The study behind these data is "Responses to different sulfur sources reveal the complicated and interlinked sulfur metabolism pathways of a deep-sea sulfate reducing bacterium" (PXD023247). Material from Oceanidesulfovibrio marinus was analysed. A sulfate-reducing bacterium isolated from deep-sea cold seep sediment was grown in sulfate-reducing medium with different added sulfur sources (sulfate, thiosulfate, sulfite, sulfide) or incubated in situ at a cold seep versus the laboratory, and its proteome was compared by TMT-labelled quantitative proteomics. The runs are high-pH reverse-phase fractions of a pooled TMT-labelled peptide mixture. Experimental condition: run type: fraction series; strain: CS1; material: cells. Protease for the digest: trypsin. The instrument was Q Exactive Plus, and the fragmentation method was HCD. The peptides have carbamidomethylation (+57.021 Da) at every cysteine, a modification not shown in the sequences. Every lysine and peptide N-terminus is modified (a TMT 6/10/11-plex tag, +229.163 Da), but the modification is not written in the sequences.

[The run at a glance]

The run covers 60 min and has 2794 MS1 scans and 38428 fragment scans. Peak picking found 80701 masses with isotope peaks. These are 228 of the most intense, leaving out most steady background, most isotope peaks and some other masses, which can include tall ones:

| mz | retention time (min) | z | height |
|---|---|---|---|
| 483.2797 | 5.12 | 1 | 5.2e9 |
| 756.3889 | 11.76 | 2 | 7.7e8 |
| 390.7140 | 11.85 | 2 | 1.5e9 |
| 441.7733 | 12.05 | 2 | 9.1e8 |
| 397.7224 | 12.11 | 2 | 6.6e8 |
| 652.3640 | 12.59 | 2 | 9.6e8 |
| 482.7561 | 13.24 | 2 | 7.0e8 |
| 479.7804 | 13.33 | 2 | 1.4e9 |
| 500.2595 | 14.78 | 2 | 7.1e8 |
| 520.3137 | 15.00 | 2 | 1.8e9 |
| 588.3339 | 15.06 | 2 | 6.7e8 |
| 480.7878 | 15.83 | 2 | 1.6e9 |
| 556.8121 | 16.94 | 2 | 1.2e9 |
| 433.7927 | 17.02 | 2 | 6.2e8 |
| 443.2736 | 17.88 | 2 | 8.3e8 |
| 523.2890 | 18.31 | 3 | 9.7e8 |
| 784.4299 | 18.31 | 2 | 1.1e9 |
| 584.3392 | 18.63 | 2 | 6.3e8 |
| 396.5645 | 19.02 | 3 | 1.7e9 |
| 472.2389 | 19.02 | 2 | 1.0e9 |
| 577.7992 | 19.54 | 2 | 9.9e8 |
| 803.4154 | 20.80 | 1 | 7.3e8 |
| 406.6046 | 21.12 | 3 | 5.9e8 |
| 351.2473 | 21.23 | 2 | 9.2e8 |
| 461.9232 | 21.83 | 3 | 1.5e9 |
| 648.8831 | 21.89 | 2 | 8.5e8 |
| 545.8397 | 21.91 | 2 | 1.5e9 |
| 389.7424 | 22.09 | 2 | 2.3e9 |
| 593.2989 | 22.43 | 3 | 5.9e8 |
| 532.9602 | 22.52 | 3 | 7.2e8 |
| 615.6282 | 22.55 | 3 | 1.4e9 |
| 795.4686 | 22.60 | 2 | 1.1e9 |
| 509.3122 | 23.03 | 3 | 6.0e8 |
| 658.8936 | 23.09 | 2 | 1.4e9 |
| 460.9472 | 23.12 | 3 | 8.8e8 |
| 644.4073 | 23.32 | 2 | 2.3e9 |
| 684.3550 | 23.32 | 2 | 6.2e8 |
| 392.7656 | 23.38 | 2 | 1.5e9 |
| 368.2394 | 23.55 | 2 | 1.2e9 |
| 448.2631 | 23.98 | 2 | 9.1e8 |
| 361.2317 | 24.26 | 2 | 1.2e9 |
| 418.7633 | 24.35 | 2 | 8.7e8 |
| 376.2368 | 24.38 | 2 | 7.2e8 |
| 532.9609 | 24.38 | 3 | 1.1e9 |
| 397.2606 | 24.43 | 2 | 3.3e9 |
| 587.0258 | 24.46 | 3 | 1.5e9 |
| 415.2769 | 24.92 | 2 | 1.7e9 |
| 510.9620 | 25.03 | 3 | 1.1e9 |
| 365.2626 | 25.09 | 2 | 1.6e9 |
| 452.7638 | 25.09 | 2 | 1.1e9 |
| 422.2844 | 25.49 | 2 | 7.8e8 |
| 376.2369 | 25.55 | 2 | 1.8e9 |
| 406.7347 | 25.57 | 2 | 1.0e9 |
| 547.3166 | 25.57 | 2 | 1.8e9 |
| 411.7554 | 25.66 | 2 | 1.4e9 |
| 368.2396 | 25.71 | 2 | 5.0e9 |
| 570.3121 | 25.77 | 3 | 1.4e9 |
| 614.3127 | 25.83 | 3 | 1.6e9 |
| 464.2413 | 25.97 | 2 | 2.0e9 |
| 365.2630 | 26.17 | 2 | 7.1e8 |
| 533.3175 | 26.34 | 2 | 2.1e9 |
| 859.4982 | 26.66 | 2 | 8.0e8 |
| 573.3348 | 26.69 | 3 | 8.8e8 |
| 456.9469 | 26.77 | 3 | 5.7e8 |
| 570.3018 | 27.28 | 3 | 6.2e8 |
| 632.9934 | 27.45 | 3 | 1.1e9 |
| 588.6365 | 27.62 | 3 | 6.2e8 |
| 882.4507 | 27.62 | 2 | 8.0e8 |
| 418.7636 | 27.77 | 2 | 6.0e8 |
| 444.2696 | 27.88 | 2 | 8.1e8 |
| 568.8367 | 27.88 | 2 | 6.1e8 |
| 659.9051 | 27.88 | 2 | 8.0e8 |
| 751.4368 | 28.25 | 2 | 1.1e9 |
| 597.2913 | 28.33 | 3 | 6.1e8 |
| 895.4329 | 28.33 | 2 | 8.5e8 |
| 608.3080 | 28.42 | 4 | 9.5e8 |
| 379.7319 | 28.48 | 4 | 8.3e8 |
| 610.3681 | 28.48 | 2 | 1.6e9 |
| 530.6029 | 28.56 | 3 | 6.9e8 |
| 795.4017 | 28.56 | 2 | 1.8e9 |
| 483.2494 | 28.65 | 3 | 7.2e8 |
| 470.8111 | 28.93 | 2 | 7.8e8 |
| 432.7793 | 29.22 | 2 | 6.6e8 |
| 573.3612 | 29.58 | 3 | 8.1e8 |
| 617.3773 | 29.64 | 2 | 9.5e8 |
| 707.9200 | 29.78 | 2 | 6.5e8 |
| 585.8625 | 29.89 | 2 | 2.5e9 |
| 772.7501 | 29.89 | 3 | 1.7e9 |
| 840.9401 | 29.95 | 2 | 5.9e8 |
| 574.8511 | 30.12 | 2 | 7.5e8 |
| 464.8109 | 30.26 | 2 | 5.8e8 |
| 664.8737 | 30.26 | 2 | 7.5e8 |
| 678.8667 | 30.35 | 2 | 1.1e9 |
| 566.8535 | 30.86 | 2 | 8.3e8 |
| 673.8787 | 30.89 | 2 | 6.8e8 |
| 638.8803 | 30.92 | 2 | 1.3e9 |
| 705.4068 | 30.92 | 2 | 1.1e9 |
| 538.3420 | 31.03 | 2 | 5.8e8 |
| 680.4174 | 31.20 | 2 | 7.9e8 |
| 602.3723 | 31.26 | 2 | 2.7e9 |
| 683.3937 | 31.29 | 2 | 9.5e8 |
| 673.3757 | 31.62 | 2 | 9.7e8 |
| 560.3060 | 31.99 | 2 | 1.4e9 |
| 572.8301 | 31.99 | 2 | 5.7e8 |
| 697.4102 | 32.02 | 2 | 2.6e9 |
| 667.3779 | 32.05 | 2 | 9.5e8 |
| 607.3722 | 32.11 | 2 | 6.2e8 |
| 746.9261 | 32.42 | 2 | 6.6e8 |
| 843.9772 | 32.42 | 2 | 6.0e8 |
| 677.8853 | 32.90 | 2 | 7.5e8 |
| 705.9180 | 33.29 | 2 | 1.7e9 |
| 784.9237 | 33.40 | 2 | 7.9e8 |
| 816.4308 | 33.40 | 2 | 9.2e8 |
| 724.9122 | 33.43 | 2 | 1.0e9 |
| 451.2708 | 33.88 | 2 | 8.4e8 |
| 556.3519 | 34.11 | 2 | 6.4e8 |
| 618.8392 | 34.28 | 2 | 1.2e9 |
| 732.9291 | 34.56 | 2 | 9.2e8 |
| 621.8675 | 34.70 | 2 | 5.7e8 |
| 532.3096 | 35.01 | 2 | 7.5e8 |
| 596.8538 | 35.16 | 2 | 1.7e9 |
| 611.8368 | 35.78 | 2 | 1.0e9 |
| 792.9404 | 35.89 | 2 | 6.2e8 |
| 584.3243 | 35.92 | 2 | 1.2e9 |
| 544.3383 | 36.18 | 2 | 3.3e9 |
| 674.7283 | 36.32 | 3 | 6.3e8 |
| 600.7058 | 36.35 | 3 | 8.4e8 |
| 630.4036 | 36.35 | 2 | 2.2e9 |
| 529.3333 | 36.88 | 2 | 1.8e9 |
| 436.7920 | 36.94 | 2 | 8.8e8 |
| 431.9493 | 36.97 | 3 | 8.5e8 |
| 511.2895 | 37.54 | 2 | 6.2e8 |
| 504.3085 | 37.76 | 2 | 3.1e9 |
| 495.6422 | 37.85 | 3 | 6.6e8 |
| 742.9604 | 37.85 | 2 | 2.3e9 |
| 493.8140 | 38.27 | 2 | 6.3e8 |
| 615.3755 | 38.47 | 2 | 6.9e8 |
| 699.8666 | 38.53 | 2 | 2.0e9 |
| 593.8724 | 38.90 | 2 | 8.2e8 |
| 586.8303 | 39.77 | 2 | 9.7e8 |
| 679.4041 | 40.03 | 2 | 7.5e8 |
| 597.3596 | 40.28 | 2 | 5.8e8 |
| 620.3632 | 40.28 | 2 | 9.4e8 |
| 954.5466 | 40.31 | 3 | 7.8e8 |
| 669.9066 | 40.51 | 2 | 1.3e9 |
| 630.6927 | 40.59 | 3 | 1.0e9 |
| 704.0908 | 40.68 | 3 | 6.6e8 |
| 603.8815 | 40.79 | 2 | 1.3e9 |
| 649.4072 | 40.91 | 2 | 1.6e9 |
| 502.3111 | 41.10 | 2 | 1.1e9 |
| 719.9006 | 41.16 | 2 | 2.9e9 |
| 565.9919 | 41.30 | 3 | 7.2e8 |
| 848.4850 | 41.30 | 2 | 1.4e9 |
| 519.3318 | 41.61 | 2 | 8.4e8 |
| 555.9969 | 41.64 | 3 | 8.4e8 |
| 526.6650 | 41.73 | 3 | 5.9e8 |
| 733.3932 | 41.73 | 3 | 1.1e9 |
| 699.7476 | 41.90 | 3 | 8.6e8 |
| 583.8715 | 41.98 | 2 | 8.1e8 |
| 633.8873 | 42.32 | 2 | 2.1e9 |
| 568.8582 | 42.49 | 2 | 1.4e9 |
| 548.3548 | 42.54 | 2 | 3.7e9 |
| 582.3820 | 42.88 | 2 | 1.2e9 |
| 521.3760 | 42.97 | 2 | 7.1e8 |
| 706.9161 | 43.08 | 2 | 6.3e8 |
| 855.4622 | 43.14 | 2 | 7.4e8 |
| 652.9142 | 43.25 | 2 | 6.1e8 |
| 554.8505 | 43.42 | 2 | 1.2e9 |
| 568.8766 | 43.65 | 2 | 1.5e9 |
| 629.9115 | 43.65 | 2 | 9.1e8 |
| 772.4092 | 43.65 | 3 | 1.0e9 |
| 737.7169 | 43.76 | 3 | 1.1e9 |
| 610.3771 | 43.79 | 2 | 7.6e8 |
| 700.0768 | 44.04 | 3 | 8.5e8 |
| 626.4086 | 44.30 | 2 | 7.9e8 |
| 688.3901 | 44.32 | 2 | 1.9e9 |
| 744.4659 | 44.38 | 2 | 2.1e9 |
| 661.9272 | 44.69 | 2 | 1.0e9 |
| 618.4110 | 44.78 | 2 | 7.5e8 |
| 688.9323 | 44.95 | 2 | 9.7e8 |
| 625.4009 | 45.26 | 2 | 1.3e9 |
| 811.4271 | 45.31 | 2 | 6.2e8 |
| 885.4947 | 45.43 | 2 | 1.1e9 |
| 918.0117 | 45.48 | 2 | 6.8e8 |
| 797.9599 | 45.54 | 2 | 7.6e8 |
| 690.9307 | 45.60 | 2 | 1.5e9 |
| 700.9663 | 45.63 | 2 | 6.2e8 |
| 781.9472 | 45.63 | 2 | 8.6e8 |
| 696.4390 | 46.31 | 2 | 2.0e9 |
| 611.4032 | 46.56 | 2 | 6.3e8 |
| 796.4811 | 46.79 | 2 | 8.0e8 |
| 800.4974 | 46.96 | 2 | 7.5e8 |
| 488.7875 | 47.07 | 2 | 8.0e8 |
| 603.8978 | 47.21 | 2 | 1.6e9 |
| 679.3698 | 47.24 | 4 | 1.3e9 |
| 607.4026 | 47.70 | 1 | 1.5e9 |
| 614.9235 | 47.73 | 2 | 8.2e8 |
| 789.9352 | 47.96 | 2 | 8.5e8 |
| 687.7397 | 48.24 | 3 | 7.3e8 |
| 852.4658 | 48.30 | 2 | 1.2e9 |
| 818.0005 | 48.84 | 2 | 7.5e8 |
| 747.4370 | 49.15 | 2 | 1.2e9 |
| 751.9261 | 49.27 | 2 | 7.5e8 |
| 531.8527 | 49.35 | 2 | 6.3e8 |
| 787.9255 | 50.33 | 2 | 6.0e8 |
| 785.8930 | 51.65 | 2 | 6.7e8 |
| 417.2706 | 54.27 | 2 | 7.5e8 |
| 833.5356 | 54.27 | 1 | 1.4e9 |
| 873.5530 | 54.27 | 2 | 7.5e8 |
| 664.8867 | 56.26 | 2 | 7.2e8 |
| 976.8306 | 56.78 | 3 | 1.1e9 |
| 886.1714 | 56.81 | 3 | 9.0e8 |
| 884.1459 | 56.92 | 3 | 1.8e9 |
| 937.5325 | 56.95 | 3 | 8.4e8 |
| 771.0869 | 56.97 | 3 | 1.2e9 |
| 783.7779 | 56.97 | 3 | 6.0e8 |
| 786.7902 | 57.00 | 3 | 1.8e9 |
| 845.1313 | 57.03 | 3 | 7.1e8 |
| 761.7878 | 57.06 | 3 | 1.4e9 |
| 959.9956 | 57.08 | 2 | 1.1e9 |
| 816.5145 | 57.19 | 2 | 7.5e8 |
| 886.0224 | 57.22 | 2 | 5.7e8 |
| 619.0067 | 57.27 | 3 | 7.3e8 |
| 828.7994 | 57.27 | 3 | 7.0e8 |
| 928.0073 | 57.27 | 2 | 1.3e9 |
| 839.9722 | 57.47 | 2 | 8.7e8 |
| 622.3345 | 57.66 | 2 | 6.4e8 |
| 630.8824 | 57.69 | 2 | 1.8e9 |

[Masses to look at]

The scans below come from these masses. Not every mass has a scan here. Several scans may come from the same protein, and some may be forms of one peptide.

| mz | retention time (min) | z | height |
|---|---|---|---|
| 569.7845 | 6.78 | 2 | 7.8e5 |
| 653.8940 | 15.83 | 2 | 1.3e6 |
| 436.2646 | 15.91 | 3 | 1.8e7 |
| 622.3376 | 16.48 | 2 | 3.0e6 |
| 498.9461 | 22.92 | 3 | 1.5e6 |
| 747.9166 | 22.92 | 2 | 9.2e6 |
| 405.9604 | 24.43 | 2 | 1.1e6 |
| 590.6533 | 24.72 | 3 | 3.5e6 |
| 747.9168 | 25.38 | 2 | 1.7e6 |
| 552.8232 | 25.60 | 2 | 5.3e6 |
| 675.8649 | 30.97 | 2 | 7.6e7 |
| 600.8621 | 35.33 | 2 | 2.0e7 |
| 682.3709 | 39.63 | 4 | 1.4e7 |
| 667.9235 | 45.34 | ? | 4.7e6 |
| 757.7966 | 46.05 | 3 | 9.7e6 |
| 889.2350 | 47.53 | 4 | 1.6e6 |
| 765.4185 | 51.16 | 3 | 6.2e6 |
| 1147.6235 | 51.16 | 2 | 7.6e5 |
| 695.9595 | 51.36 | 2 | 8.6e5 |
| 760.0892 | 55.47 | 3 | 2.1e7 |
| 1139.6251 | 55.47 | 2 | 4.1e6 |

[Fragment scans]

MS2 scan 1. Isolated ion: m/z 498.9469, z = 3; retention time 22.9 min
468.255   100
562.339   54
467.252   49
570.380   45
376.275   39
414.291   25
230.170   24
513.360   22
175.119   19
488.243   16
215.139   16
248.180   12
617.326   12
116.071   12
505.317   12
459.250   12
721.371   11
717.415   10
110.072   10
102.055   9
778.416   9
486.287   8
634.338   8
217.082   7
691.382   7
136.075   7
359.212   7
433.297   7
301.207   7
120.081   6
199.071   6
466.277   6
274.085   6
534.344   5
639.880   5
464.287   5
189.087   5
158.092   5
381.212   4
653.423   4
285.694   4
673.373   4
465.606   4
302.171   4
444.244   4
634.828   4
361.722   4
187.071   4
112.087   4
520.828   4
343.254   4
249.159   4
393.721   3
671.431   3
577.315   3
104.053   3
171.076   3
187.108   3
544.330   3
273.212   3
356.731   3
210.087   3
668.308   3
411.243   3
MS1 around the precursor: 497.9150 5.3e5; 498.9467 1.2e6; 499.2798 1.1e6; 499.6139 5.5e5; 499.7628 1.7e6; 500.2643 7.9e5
Putative peptide: ALVGM(+15.99)SEGEK - 0.99
What each peak is:
102.055 immonium E
104.053 immonium M
230.170 cleaved tag
273.212 a1
301.207 b1
376.275 y1
414.291 b2
505.317 y2
513.360 b3
544.330 y3-H2O
562.339 y3
570.380 b4
673.373 y4-H2O
691.382 y4
717.415 b5
778.416 y5

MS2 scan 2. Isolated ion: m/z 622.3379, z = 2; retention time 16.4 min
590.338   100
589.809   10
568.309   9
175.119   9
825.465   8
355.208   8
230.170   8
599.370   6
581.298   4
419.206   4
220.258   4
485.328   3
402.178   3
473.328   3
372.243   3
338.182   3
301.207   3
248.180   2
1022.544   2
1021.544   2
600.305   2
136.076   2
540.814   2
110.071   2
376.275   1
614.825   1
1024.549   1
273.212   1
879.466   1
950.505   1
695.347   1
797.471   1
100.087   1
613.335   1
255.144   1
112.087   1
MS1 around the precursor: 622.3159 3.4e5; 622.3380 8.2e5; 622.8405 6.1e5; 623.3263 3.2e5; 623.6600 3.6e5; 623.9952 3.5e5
Putative peptide: AAINPEPM(+15.99)R - 0.99
What each peak is:
112.087 immonium R-NH3
175.119 y1
230.170 cleaved tag
273.212 a1
301.207 b1
355.208 y3-CH4SO
372.243 b2
402.178 y3-NH3
419.206 y3
485.328 b3
590.338 parent-CH4SO^2
599.370 b4
613.335 parent-H2O^2
695.347 y6-CH4SO
797.471 a6
825.465 b6
879.466 y8-CH4SO

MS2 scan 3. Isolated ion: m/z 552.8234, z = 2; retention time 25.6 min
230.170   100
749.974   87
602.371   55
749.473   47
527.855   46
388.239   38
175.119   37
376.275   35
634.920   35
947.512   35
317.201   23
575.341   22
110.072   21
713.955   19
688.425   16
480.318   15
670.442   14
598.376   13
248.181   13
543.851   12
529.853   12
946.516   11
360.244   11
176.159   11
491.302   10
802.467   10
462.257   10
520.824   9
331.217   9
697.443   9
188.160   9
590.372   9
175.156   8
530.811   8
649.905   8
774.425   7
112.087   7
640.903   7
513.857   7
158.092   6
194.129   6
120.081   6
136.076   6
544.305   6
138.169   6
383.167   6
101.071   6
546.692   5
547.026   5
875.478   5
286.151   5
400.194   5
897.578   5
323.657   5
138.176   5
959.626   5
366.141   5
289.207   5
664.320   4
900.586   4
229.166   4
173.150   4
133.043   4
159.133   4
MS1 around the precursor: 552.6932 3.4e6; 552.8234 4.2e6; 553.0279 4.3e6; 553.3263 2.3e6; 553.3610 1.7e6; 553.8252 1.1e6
Putative peptide: TMLLNQR - 0.90
What each peak is:
101.071 immonium Q
112.087 immonium R-NH3
158.092 y1-NH3
175.119 y1
230.170 cleaved tag
286.151 y2-NH3
331.217 b1
400.194 y3-NH3
462.257 b2
544.305 parent-NH3^2
575.341 b3
688.425 b4
774.425 y6
802.467 b5

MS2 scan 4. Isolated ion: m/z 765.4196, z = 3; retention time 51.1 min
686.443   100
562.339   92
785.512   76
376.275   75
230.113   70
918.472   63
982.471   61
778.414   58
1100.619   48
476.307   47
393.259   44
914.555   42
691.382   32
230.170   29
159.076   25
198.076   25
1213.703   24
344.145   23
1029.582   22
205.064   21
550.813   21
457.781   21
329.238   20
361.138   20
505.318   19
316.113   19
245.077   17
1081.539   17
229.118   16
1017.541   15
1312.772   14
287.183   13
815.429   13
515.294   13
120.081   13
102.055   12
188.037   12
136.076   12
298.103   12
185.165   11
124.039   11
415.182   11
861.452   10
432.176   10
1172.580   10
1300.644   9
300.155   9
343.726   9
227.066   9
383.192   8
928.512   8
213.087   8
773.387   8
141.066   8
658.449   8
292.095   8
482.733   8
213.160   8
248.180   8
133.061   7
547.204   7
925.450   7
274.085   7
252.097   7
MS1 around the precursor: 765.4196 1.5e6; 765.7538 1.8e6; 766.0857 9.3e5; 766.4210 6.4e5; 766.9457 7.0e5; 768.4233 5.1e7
Relative to scan 1, the neutral mass is about 799.42 Da heavier. Shared peaks include scan 1's y1, y2, y3, y4 and y5. Moved by the same mass: that scan's b1 to 1100.619 (b8 here), b2 to 1213.703 (b9 here), b3 to 1312.772 (b10 here).
Putative peptide: VFPIVEN(+0.98)ALVGM(+15.99)SEGEK - 0.99
What each peak is:
102.055 immonium E
120.081 immonium F
185.165 int. IV-CO
205.064 int. GM(+15.99)
213.160 int. IV
227.066 int. EN(+0.98)-H2O
229.118 int. VE
230.170 cleaved tag
245.077 int. EN(+0.98)
274.085 int. GM(+15.99)S-H2O
292.095 int. GM(+15.99)S
298.103 int. EN(+0.98)A-H2O
300.155 int. N(+0.98)AL
316.113 int. EN(+0.98)A
329.238 b1
344.145 int. VEN(+0.98)
376.275 y1
415.182 int. VEN(+0.98)A
476.307 b2
482.733 y7-H2O^2
505.318 y2
562.339 y3
658.449 a4
686.443 b4
691.382 y4
778.414 y5
785.512 b5
861.452 y14^2
914.555 b6
918.472 y7-CH4SO
925.450 y6
982.471 y7
1017.541 y8-CH4SO
1029.582 b7
1081.539 y8
1100.619 b8
1213.703 b9
1312.772 b10

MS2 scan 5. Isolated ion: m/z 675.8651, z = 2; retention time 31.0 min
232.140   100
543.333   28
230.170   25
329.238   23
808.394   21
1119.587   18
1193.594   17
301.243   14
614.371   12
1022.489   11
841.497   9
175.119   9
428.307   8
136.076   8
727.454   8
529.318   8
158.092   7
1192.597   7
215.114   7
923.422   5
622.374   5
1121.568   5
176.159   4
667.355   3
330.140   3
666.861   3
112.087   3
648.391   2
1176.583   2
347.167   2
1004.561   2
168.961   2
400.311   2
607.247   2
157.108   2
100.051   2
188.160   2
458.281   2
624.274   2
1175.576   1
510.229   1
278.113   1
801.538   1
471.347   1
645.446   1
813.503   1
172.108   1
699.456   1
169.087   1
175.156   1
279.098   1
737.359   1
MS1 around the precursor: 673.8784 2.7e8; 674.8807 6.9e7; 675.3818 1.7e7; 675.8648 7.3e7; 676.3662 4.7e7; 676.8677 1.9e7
Putative peptide: VVDALNYDGR - 0.99
What each peak is:
112.087 immonium R-NH3
136.076 immonium Y
157.108 y1-H2O
158.092 y1-NH3
175.119 y1
215.114 y2-NH3
230.170 cleaved tag
232.140 y2
278.113 int. NY
279.098 int. YD
301.243 a1
329.238 b1
330.140 y3-NH3
347.167 y3
400.311 a2
428.307 b2
510.229 y4
543.333 b3
607.247 y5-NH3
614.371 b4
624.274 y5
666.861 parent-H2O^2
667.355 parent-NH3^2
699.456 a5
727.454 b5
737.359 y6
808.394 y7
813.503 a6
841.497 b6
923.422 y8
1004.561 b7
1022.489 y9
1119.587 b8

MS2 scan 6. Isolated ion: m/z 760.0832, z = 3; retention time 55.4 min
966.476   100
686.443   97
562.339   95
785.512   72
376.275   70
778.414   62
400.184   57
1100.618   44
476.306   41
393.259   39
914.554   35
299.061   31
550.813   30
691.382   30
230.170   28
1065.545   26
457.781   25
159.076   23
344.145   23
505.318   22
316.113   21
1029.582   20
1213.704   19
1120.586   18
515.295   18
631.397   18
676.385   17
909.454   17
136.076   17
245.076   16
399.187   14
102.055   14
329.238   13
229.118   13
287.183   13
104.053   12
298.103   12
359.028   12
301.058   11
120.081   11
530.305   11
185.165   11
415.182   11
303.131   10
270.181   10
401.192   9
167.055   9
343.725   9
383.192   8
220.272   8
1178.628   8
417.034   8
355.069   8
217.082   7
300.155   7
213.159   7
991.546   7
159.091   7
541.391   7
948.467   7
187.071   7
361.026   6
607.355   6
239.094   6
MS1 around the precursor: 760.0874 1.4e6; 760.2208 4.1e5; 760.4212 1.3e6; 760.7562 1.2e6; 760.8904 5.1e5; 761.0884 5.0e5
Compared with scan 4, the neutral mass is about 16.01 Da lighter. The peaks in common include scan 4's b7, b8, b9, y1, y2, y3, y4 and y5. Moved by the same mass: that scan's y6 to 909.454, y7 to 966.476, y8 to 1065.545.
Putative peptide: VFPIVEN(+0.98)ALVGMSEGEK - 0.99
What each peak is:
102.055 immonium E
104.053 immonium M
120.081 immonium F
159.076 int. N(+0.98)A-CO
185.165 int. IV-CO
187.071 int. N(+0.98)A
213.159 int. IV
217.082 int. SE
229.118 int. VE
230.170 cleaved tag
245.076 int. EN(+0.98)
270.181 int. LVG
298.103 int. EN(+0.98)A-H2O
300.155 int. N(+0.98)AL
316.113 int. EN(+0.98)A
329.238 b1
344.145 int. VEN(+0.98)
376.275 y1
415.182 int. VEN(+0.98)A
476.306 b2
505.318 y2
562.339 y3
686.443 b4
691.382 y4
778.414 y5
785.512 b5
909.454 y6
914.554 b6
948.467 y7-H2O
966.476 y7
1029.582 b7
1065.545 y8
1100.618 b8
1178.628 y9
1213.704 b9

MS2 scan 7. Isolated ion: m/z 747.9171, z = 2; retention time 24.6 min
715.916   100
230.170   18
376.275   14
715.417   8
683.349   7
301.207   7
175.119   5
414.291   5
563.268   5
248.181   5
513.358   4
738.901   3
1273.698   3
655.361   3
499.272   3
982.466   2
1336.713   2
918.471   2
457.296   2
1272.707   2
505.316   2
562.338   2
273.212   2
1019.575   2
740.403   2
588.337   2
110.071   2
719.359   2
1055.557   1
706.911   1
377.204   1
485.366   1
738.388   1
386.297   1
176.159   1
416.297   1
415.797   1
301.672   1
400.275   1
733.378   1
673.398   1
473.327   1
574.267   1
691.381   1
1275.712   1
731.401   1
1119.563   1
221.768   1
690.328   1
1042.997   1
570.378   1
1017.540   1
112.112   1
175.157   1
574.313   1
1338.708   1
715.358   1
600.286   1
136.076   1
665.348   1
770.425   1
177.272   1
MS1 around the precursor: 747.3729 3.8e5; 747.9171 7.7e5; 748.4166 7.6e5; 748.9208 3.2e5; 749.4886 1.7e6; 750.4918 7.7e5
The same neutral mass as scan 1, at another charge, but 2 min later. Shared peaks include that scan's b1, b2, b3, b4, y1, y2, y3 and y4.
Putative peptide: ALVGM(+15.99)SEGEK - 0.99
What each peak is:
230.170 cleaved tag
273.212 a1
301.207 b1
376.275 y1
386.297 a2
414.291 b2
485.366 a3
505.316 y2
513.358 b3
562.338 y3
570.378 b4
691.381 y4
715.916 parent-CH4SO^2
918.471 y7-CH4SO
982.466 y7
1017.540 y8-CH4SO
1055.557 b9-CH4SO
1119.563 b9

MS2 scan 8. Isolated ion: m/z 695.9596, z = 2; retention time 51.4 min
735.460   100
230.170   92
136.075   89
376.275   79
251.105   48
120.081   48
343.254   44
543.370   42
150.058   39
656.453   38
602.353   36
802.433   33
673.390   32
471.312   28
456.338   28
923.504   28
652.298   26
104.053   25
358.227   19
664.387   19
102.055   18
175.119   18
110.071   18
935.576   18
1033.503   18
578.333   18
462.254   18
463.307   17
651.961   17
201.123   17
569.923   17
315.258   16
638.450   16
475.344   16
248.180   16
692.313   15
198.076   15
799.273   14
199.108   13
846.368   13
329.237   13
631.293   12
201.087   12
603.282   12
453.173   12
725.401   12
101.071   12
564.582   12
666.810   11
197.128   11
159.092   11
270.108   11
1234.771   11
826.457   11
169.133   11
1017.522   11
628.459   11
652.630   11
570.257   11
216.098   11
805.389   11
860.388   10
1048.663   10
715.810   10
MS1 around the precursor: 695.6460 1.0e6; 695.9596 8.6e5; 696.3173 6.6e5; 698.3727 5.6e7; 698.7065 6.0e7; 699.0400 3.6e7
Putative peptide: LISIPYVK - 0.99
What each peak is:
136.075 immonium Y
230.170 cleaved tag
315.258 a1
343.254 b1
376.275 y1
456.338 b2
475.344 y2
543.370 b3
628.459 a4
656.453 b4
735.460 y4
935.576 y6
1048.663 y7

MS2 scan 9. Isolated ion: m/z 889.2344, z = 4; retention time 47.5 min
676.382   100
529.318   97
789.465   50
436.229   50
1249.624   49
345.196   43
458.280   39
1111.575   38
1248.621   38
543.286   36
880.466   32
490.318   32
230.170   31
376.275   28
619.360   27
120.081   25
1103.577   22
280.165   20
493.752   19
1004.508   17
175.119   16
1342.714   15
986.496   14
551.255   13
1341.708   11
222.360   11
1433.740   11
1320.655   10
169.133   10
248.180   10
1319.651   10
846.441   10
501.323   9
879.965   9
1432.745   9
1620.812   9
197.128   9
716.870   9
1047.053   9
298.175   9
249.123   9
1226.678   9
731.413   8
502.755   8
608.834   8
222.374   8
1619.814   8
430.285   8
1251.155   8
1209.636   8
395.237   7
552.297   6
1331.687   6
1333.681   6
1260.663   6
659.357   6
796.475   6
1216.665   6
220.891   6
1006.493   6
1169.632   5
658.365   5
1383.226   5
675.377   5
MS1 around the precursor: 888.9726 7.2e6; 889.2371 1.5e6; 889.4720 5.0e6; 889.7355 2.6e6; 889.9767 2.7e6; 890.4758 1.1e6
Putative peptide: TGTLEDGTVIDTSTDKEPVTFVIGENK - 0.98
What each peak is:
120.081 immonium F
230.170 cleaved tag
280.165 int. PVT-H2O
298.175 int. PVT
376.275 y1
395.237 y5^2
490.318 y2
619.360 y3
658.365 y4-H2O
659.357 y4-NH3
676.382 y4
731.413 b5
789.465 y5
846.441 b6
986.496 b8-H2O
1004.508 b8
1047.053 b16^2
1103.577 b9
1111.575 b17^2
1169.632 y17^2
1209.636 b19^2
1216.665 b10
1251.155 b20-H2O^2
1331.687 b11
1333.681 b21^2
1383.226 b22^2
1432.745 b12
1433.740 b12 13C
1620.812 b14

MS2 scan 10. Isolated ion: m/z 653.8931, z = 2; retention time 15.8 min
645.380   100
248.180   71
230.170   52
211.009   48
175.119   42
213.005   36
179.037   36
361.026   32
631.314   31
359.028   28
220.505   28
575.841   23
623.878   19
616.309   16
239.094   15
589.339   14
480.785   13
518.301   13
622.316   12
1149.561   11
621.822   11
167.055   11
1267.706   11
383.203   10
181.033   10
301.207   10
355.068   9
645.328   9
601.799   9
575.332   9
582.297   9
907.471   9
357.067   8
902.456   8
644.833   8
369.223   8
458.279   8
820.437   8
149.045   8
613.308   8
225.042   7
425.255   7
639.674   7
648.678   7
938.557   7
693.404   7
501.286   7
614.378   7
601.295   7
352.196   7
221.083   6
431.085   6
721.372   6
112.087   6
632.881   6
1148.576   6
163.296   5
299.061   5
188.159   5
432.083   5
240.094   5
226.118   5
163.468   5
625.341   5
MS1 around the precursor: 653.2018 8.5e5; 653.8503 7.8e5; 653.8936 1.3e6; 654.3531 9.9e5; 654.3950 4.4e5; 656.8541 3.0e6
Putative peptide: VERPLNPPR - 0.98
What each peak is:
112.087 immonium R-NH3
175.119 y1
230.170 cleaved tag
352.196 y3-NH3
369.223 y3
383.203 int. ERP
425.255 y7^2
458.279 b2
614.378 b3
645.380 parent-NH3^2
693.404 y6
938.557 b6
Likely co-fragmented peptide: AAEYGVSPQR (2+, m/z 653.85): b3 501.286, b5 721.372, b6 820.437, b7 907.471

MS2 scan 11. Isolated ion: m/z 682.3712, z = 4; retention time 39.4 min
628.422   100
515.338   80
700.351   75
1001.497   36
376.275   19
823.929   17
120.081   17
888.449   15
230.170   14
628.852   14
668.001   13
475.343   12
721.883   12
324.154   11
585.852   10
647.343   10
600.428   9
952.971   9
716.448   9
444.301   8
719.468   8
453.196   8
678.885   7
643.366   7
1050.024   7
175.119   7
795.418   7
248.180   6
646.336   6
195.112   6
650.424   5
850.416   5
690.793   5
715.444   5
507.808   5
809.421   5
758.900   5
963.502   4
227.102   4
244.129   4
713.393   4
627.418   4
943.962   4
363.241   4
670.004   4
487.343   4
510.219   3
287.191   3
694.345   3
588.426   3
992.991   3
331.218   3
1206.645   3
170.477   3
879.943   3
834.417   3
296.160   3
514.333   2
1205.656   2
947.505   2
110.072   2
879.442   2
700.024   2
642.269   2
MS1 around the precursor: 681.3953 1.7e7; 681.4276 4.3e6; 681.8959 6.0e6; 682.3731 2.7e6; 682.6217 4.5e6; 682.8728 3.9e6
Putative peptide: TLAIPPEEGFGEHREDMIVK - 0.99
What each peak is:
110.072 immonium H
120.081 immonium F
195.112 int. PP
227.102 int. PE
230.170 cleaved tag
324.154 int. PPE
331.218 b1
376.275 y1
444.301 b2
453.196 int. PPEE
475.343 y2
487.343 a3
510.219 int. PPEEG
515.338 b3
588.426 y3
600.428 a4
628.422 b4
628.852 y8^2
668.001 y15^3
670.004 b16^3
700.351 y16^3
719.468 y4
721.883 y10^2
795.418 y11^2
823.929 y12^2
879.442 y13-H2O^2
879.943 y13-NH3^2
888.449 y13^2
943.962 y14-H2O^2
952.971 y14^2
992.991 y15-NH3^2
1001.497 y15^2
1050.024 y16^2

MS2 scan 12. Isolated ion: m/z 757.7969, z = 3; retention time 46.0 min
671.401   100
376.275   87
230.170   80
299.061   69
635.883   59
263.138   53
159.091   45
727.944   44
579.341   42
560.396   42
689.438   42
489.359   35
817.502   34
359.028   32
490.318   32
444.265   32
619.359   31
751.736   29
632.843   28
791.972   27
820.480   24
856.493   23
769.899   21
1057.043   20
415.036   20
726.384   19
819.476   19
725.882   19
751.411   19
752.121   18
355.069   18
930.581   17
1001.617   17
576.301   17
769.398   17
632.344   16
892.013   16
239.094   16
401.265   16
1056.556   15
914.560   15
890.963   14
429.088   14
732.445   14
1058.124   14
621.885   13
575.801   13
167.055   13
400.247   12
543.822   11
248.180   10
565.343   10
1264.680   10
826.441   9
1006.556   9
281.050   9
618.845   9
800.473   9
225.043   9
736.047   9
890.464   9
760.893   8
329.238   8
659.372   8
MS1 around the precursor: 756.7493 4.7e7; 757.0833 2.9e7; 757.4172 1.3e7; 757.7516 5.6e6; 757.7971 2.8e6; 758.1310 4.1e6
Putative peptide: VDKPMGAIAIQEALK - 0.99
What each peak is:
230.170 cleaved tag
329.238 b1
376.275 y1
400.247 y5-H2O^2
401.265 b3^2
444.265 b2
489.359 y2
543.822 b6^2
560.396 y3
579.341 b7^2
621.885 y10^2
635.883 b8^2
671.401 b9^2
689.438 y4
727.944 b10^2
752.121 parent-NH3^3
791.972 b11^2
800.473 y5-NH3
817.502 y5
856.493 b12^2
892.013 b13^2
914.560 y13^2
930.581 y6
1001.617 y7

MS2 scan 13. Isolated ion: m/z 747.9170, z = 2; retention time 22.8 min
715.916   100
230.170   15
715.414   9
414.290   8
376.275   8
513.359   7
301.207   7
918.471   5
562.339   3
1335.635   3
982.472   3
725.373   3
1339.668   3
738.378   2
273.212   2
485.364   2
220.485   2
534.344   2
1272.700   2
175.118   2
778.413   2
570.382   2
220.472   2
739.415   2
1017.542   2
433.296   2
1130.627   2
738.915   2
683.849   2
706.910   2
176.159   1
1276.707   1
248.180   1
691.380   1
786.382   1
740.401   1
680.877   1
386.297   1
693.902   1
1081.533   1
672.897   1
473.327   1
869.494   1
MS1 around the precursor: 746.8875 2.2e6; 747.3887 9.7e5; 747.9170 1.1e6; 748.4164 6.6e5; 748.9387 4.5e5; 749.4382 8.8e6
The same precursor as scan 7, but 2 min earlier. The peaks in common include that scan's b1, b2, b3, b4, y1, y3, y4 and y7.
Putative peptide: ALVGM(+15.99)SEGEK - 0.99
What each peak is:
230.170 cleaved tag
273.212 a1
301.207 b1
376.275 y1
386.297 a2
414.290 b2
485.364 a3
513.359 b3
562.339 y3
570.382 b4
691.380 y4
715.916 parent-CH4SO^2
738.915 parent-H2O^2
739.415 parent-H2O^2 13C
778.413 y5
869.494 b7-CH4SO
918.471 y7-CH4SO
982.472 y7
1017.542 y8-CH4SO
1081.533 y8
1130.627 y9-CH4SO

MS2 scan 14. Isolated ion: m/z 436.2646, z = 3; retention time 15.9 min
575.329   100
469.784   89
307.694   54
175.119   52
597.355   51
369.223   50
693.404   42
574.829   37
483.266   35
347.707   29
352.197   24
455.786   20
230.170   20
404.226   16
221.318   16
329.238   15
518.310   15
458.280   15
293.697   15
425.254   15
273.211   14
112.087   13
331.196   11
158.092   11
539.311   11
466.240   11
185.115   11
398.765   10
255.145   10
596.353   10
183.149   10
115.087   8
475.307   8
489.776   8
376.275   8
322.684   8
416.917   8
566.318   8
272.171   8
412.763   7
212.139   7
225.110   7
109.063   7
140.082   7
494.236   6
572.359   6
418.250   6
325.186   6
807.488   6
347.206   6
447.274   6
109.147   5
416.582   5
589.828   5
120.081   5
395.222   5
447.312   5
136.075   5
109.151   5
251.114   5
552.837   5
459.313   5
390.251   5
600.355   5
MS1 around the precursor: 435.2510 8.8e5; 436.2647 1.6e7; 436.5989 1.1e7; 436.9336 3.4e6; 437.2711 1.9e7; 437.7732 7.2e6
Same neutral mass as scan 10, at another charge and at about the same time. Recurring here: scan 10's b2, y1, y3, y6 and y7^2.
Putative peptide: VERPLNPPR - 0.99
What each peak is:
112.087 immonium R-NH3
158.092 y1-NH3
175.119 y1
185.115 y3^2
230.170 cleaved tag
255.145 y2-NH3
272.171 y2
307.694 b3^2
325.186 int. PLN
329.238 b1
347.206 y6^2
347.707 b4-NH3^2
352.197 y3-NH3
369.223 y3
412.763 b5^2
425.254 y7^2
458.280 b2
466.240 y4-NH3
469.784 b6^2
483.266 y4
489.776 y8^2
518.310 b7^2
596.353 y5
597.355 b3-NH3
693.404 y6
807.488 b5-NH3

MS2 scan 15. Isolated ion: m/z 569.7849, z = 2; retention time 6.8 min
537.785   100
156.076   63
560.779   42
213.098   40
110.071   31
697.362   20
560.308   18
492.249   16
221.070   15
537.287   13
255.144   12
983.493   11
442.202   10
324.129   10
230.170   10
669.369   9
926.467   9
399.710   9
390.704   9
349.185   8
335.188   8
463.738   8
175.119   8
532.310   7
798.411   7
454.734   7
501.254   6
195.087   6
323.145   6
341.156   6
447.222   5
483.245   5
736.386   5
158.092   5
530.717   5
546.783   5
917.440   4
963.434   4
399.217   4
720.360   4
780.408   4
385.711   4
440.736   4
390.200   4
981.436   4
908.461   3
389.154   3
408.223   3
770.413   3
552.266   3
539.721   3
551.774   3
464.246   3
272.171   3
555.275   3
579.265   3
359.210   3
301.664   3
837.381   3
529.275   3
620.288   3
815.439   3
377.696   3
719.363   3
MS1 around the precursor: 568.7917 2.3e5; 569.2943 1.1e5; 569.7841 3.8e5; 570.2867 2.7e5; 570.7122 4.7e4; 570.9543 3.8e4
Putative peptide: none found

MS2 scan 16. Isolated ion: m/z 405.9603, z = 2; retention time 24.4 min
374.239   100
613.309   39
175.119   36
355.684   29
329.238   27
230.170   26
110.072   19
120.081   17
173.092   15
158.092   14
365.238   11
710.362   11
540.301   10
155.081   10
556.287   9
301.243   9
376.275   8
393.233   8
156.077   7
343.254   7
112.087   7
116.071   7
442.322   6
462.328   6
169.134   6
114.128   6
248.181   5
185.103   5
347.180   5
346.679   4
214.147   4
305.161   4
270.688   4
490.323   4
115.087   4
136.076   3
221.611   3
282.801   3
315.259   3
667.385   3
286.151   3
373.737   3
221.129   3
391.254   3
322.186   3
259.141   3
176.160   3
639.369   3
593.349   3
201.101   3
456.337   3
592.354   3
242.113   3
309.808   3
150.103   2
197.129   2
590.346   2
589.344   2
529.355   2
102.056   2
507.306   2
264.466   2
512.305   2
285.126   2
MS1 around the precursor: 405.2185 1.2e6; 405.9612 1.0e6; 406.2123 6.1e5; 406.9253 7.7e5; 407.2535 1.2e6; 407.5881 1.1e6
Putative peptide: no confident match

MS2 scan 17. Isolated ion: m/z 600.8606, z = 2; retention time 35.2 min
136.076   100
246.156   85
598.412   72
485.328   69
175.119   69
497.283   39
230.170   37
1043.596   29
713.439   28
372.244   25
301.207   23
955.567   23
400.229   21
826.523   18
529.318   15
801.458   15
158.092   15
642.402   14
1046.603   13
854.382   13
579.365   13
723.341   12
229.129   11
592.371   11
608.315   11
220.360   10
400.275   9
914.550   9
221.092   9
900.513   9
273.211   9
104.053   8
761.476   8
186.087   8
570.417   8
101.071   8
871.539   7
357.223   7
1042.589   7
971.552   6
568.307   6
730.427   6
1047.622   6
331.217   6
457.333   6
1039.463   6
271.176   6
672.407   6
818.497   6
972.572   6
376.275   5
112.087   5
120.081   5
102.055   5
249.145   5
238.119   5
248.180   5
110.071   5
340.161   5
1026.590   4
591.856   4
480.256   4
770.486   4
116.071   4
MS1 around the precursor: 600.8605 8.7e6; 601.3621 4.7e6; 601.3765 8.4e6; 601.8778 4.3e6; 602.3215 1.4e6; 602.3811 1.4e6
Putative peptide: AVELALEAR - 0.99
What each peak is:
102.055 immonium E
112.087 immonium R-NH3
158.092 y1-NH3
175.119 y1
229.129 y2-NH3
230.170 cleaved tag
246.156 y2
273.211 a1
301.207 b1
400.275 b2
529.318 b3
591.856 parent-H2O^2
642.402 b4
672.407 y6
713.439 b5
826.523 b6
900.513 y8
955.567 b7
Likely co-fragmented peptide: TTLGQALLR (2+, m/z 601.38): b5 730.427, y7 770.486, y8 871.539, b7 914.550

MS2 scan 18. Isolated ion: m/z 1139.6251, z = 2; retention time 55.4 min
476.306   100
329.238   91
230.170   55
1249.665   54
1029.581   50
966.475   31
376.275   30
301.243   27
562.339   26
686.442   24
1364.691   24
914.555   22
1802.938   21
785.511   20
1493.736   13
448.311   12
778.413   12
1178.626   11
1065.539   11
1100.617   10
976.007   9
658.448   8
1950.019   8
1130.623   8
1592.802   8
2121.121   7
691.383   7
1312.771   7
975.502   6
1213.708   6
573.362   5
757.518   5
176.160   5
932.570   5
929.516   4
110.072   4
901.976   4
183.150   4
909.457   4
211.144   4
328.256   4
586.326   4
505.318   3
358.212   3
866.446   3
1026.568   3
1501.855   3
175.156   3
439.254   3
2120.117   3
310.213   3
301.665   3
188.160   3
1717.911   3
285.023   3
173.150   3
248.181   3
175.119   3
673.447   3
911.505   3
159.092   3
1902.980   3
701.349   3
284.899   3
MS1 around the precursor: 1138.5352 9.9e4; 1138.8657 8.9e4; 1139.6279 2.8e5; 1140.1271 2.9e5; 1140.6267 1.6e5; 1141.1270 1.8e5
The same neutral mass as scan 6, at another charge and at about the same time. The peaks in common include that scan's y2, y3, y4, y5, y6, y7, y8 and y9.
Putative peptide: VFPIVEN(+0.98)ALVGMSEGEK - 0.99
What each peak is:
183.150 int. PI-CO
211.144 int. PI
230.170 cleaved tag
301.243 a1
310.213 int. PIV
329.238 b1
358.212 int. FPI
376.275 y1
439.254 int. PIVE
448.311 a2
476.306 b2
505.318 y2
562.339 y3
573.362 b3
658.448 a4
686.442 b4
691.383 y4
757.518 a5
778.413 y5
785.511 b5
901.976 y15^2
909.457 y6
914.555 b6
966.475 y7
975.502 y16^2
976.007 y16^2 13C
1029.581 b7
1065.539 y8
1100.617 b8
1130.623 parent-H2O^2
1178.626 y9
1213.708 b9
1249.665 y10
1312.771 b10
1364.691 y11
1493.736 y12
1592.802 y13
1802.938 y15
1902.980 b16
1950.019 y16

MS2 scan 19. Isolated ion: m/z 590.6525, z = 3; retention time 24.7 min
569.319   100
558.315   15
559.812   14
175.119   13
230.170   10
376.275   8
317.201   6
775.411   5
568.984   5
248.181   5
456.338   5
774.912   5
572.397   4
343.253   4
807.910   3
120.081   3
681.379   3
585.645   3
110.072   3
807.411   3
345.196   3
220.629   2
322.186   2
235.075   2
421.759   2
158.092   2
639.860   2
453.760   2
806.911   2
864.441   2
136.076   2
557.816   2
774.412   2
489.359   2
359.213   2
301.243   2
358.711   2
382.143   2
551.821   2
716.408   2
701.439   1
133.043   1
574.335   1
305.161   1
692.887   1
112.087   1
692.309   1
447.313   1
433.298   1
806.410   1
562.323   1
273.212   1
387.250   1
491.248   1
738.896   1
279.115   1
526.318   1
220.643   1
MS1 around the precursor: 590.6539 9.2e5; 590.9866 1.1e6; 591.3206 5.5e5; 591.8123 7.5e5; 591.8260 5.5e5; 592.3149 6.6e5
Putative peptide: DM(+15.99)GKPVVCSFR - 0.99
What each peak is:
112.087 immonium R-NH3
120.081 immonium F
133.043 immonium C(cam)
158.092 y1-NH3
175.119 y1
230.170 cleaved tag
305.161 y2-NH3
317.201 a1
322.186 y2
345.196 b1
453.760 b4^2
551.821 b6^2
569.319 parent-CH4SO^3
639.860 y9^2
681.379 b8^2
864.441 y7

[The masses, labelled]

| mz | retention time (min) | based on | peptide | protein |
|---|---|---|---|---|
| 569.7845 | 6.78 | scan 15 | no label | - |
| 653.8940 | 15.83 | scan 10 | VERPLNPPR | TraR/DksA family transcriptional regulator (A0ABX6NI46) |
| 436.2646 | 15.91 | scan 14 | VERPLNPPR | TraR/DksA family transcriptional regulator (A0ABX6NI46) |
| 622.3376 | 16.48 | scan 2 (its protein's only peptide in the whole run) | AAINPEPM(+15.99)R | cbiD (rests on one peptide) |
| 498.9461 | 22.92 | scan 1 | ALVGM(+15.99)SEGEK | Peptidyl-prolyl cis-trans isomerase (A0A6P1ZF70) |
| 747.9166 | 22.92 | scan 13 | ALVGM(+15.99)SEGEK | Peptidyl-prolyl cis-trans isomerase (A0A6P1ZF70) |
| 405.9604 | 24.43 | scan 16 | no label | - |
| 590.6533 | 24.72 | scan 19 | DM(+15.99)GKPVVCSFR | Asp/Glu/hydantoin racemase (A0A6P1ZKF1) |
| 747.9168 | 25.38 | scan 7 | ALVGM(+15.99)SEGEK | Peptidyl-prolyl cis-trans isomerase (A0A6P1ZF70) |
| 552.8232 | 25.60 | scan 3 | TMLLNQR | TraR/DksA family transcriptional regulator (A0ABX6NI46) |
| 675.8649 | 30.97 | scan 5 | VVDALNYDGR | TraR/DksA family transcriptional regulator (A0ABX6NI46) |
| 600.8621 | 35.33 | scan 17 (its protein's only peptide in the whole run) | AVELALEAR | Homocysteine S-methyltransferase family protein (A0A6P1ZD00) (rests on one peptide) |
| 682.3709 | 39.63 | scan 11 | TLAIPPEEGFGEHREDMIVK | Peptidyl-prolyl cis-trans isomerase (A0A6P1ZF70) |
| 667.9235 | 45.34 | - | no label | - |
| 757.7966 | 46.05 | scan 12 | VDKPMGAIAIQEALK | Asp/Glu/hydantoin racemase (A0A6P1ZKF1) |
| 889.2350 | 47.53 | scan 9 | TGTLEDGTVIDTSTDKEPVTFVIGENK | Peptidyl-prolyl cis-trans isomerase (A0A6P1ZF70) |
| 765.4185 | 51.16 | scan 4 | VFPIVEN(+0.98)ALVGM(+15.99)SEGEK | Peptidyl-prolyl cis-trans isomerase (A0A6P1ZF70) |
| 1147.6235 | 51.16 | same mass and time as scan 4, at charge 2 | VFPIVEN(+0.98)ALVGM(+15.99)SEGEK | Peptidyl-prolyl cis-trans isomerase (A0A6P1ZF70) |
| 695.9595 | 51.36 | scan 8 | LISIPYVK | Asp/Glu/hydantoin racemase (A0A6P1ZKF1) |
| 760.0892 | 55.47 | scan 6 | VFPIVEN(+0.98)ALVGMSEGEK | Peptidyl-prolyl cis-trans isomerase (A0A6P1ZF70) |
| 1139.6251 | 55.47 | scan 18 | VFPIVEN(+0.98)ALVGMSEGEK | Peptidyl-prolyl cis-trans isomerase (A0A6P1ZF70) |

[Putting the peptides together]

- Scans 1, 4, 6, 7, 9, 11, 13 and 18: 4 peptides of Peptidyl-prolyl cis-trans isomerase (DQK91_18360, A0A6P1ZF70). These scans cover residues 15-58 and 60-79 of its 140 residues.
- Scans 3, 5, 10 and 14: 3 peptides of TraR/DksA family transcriptional regulator (E8L03_10905, A0ABX6NI46). These scans cover residues 20-26, 145-154 and 203-211 of its 257 residues.
- Scans 8, 12 and 19: 3 peptides of Asp/Glu/hydantoin racemase (DQK91_05245, A0A6P1ZKF1). These scans cover residues 90-112 and 202-212 of its 225 residues.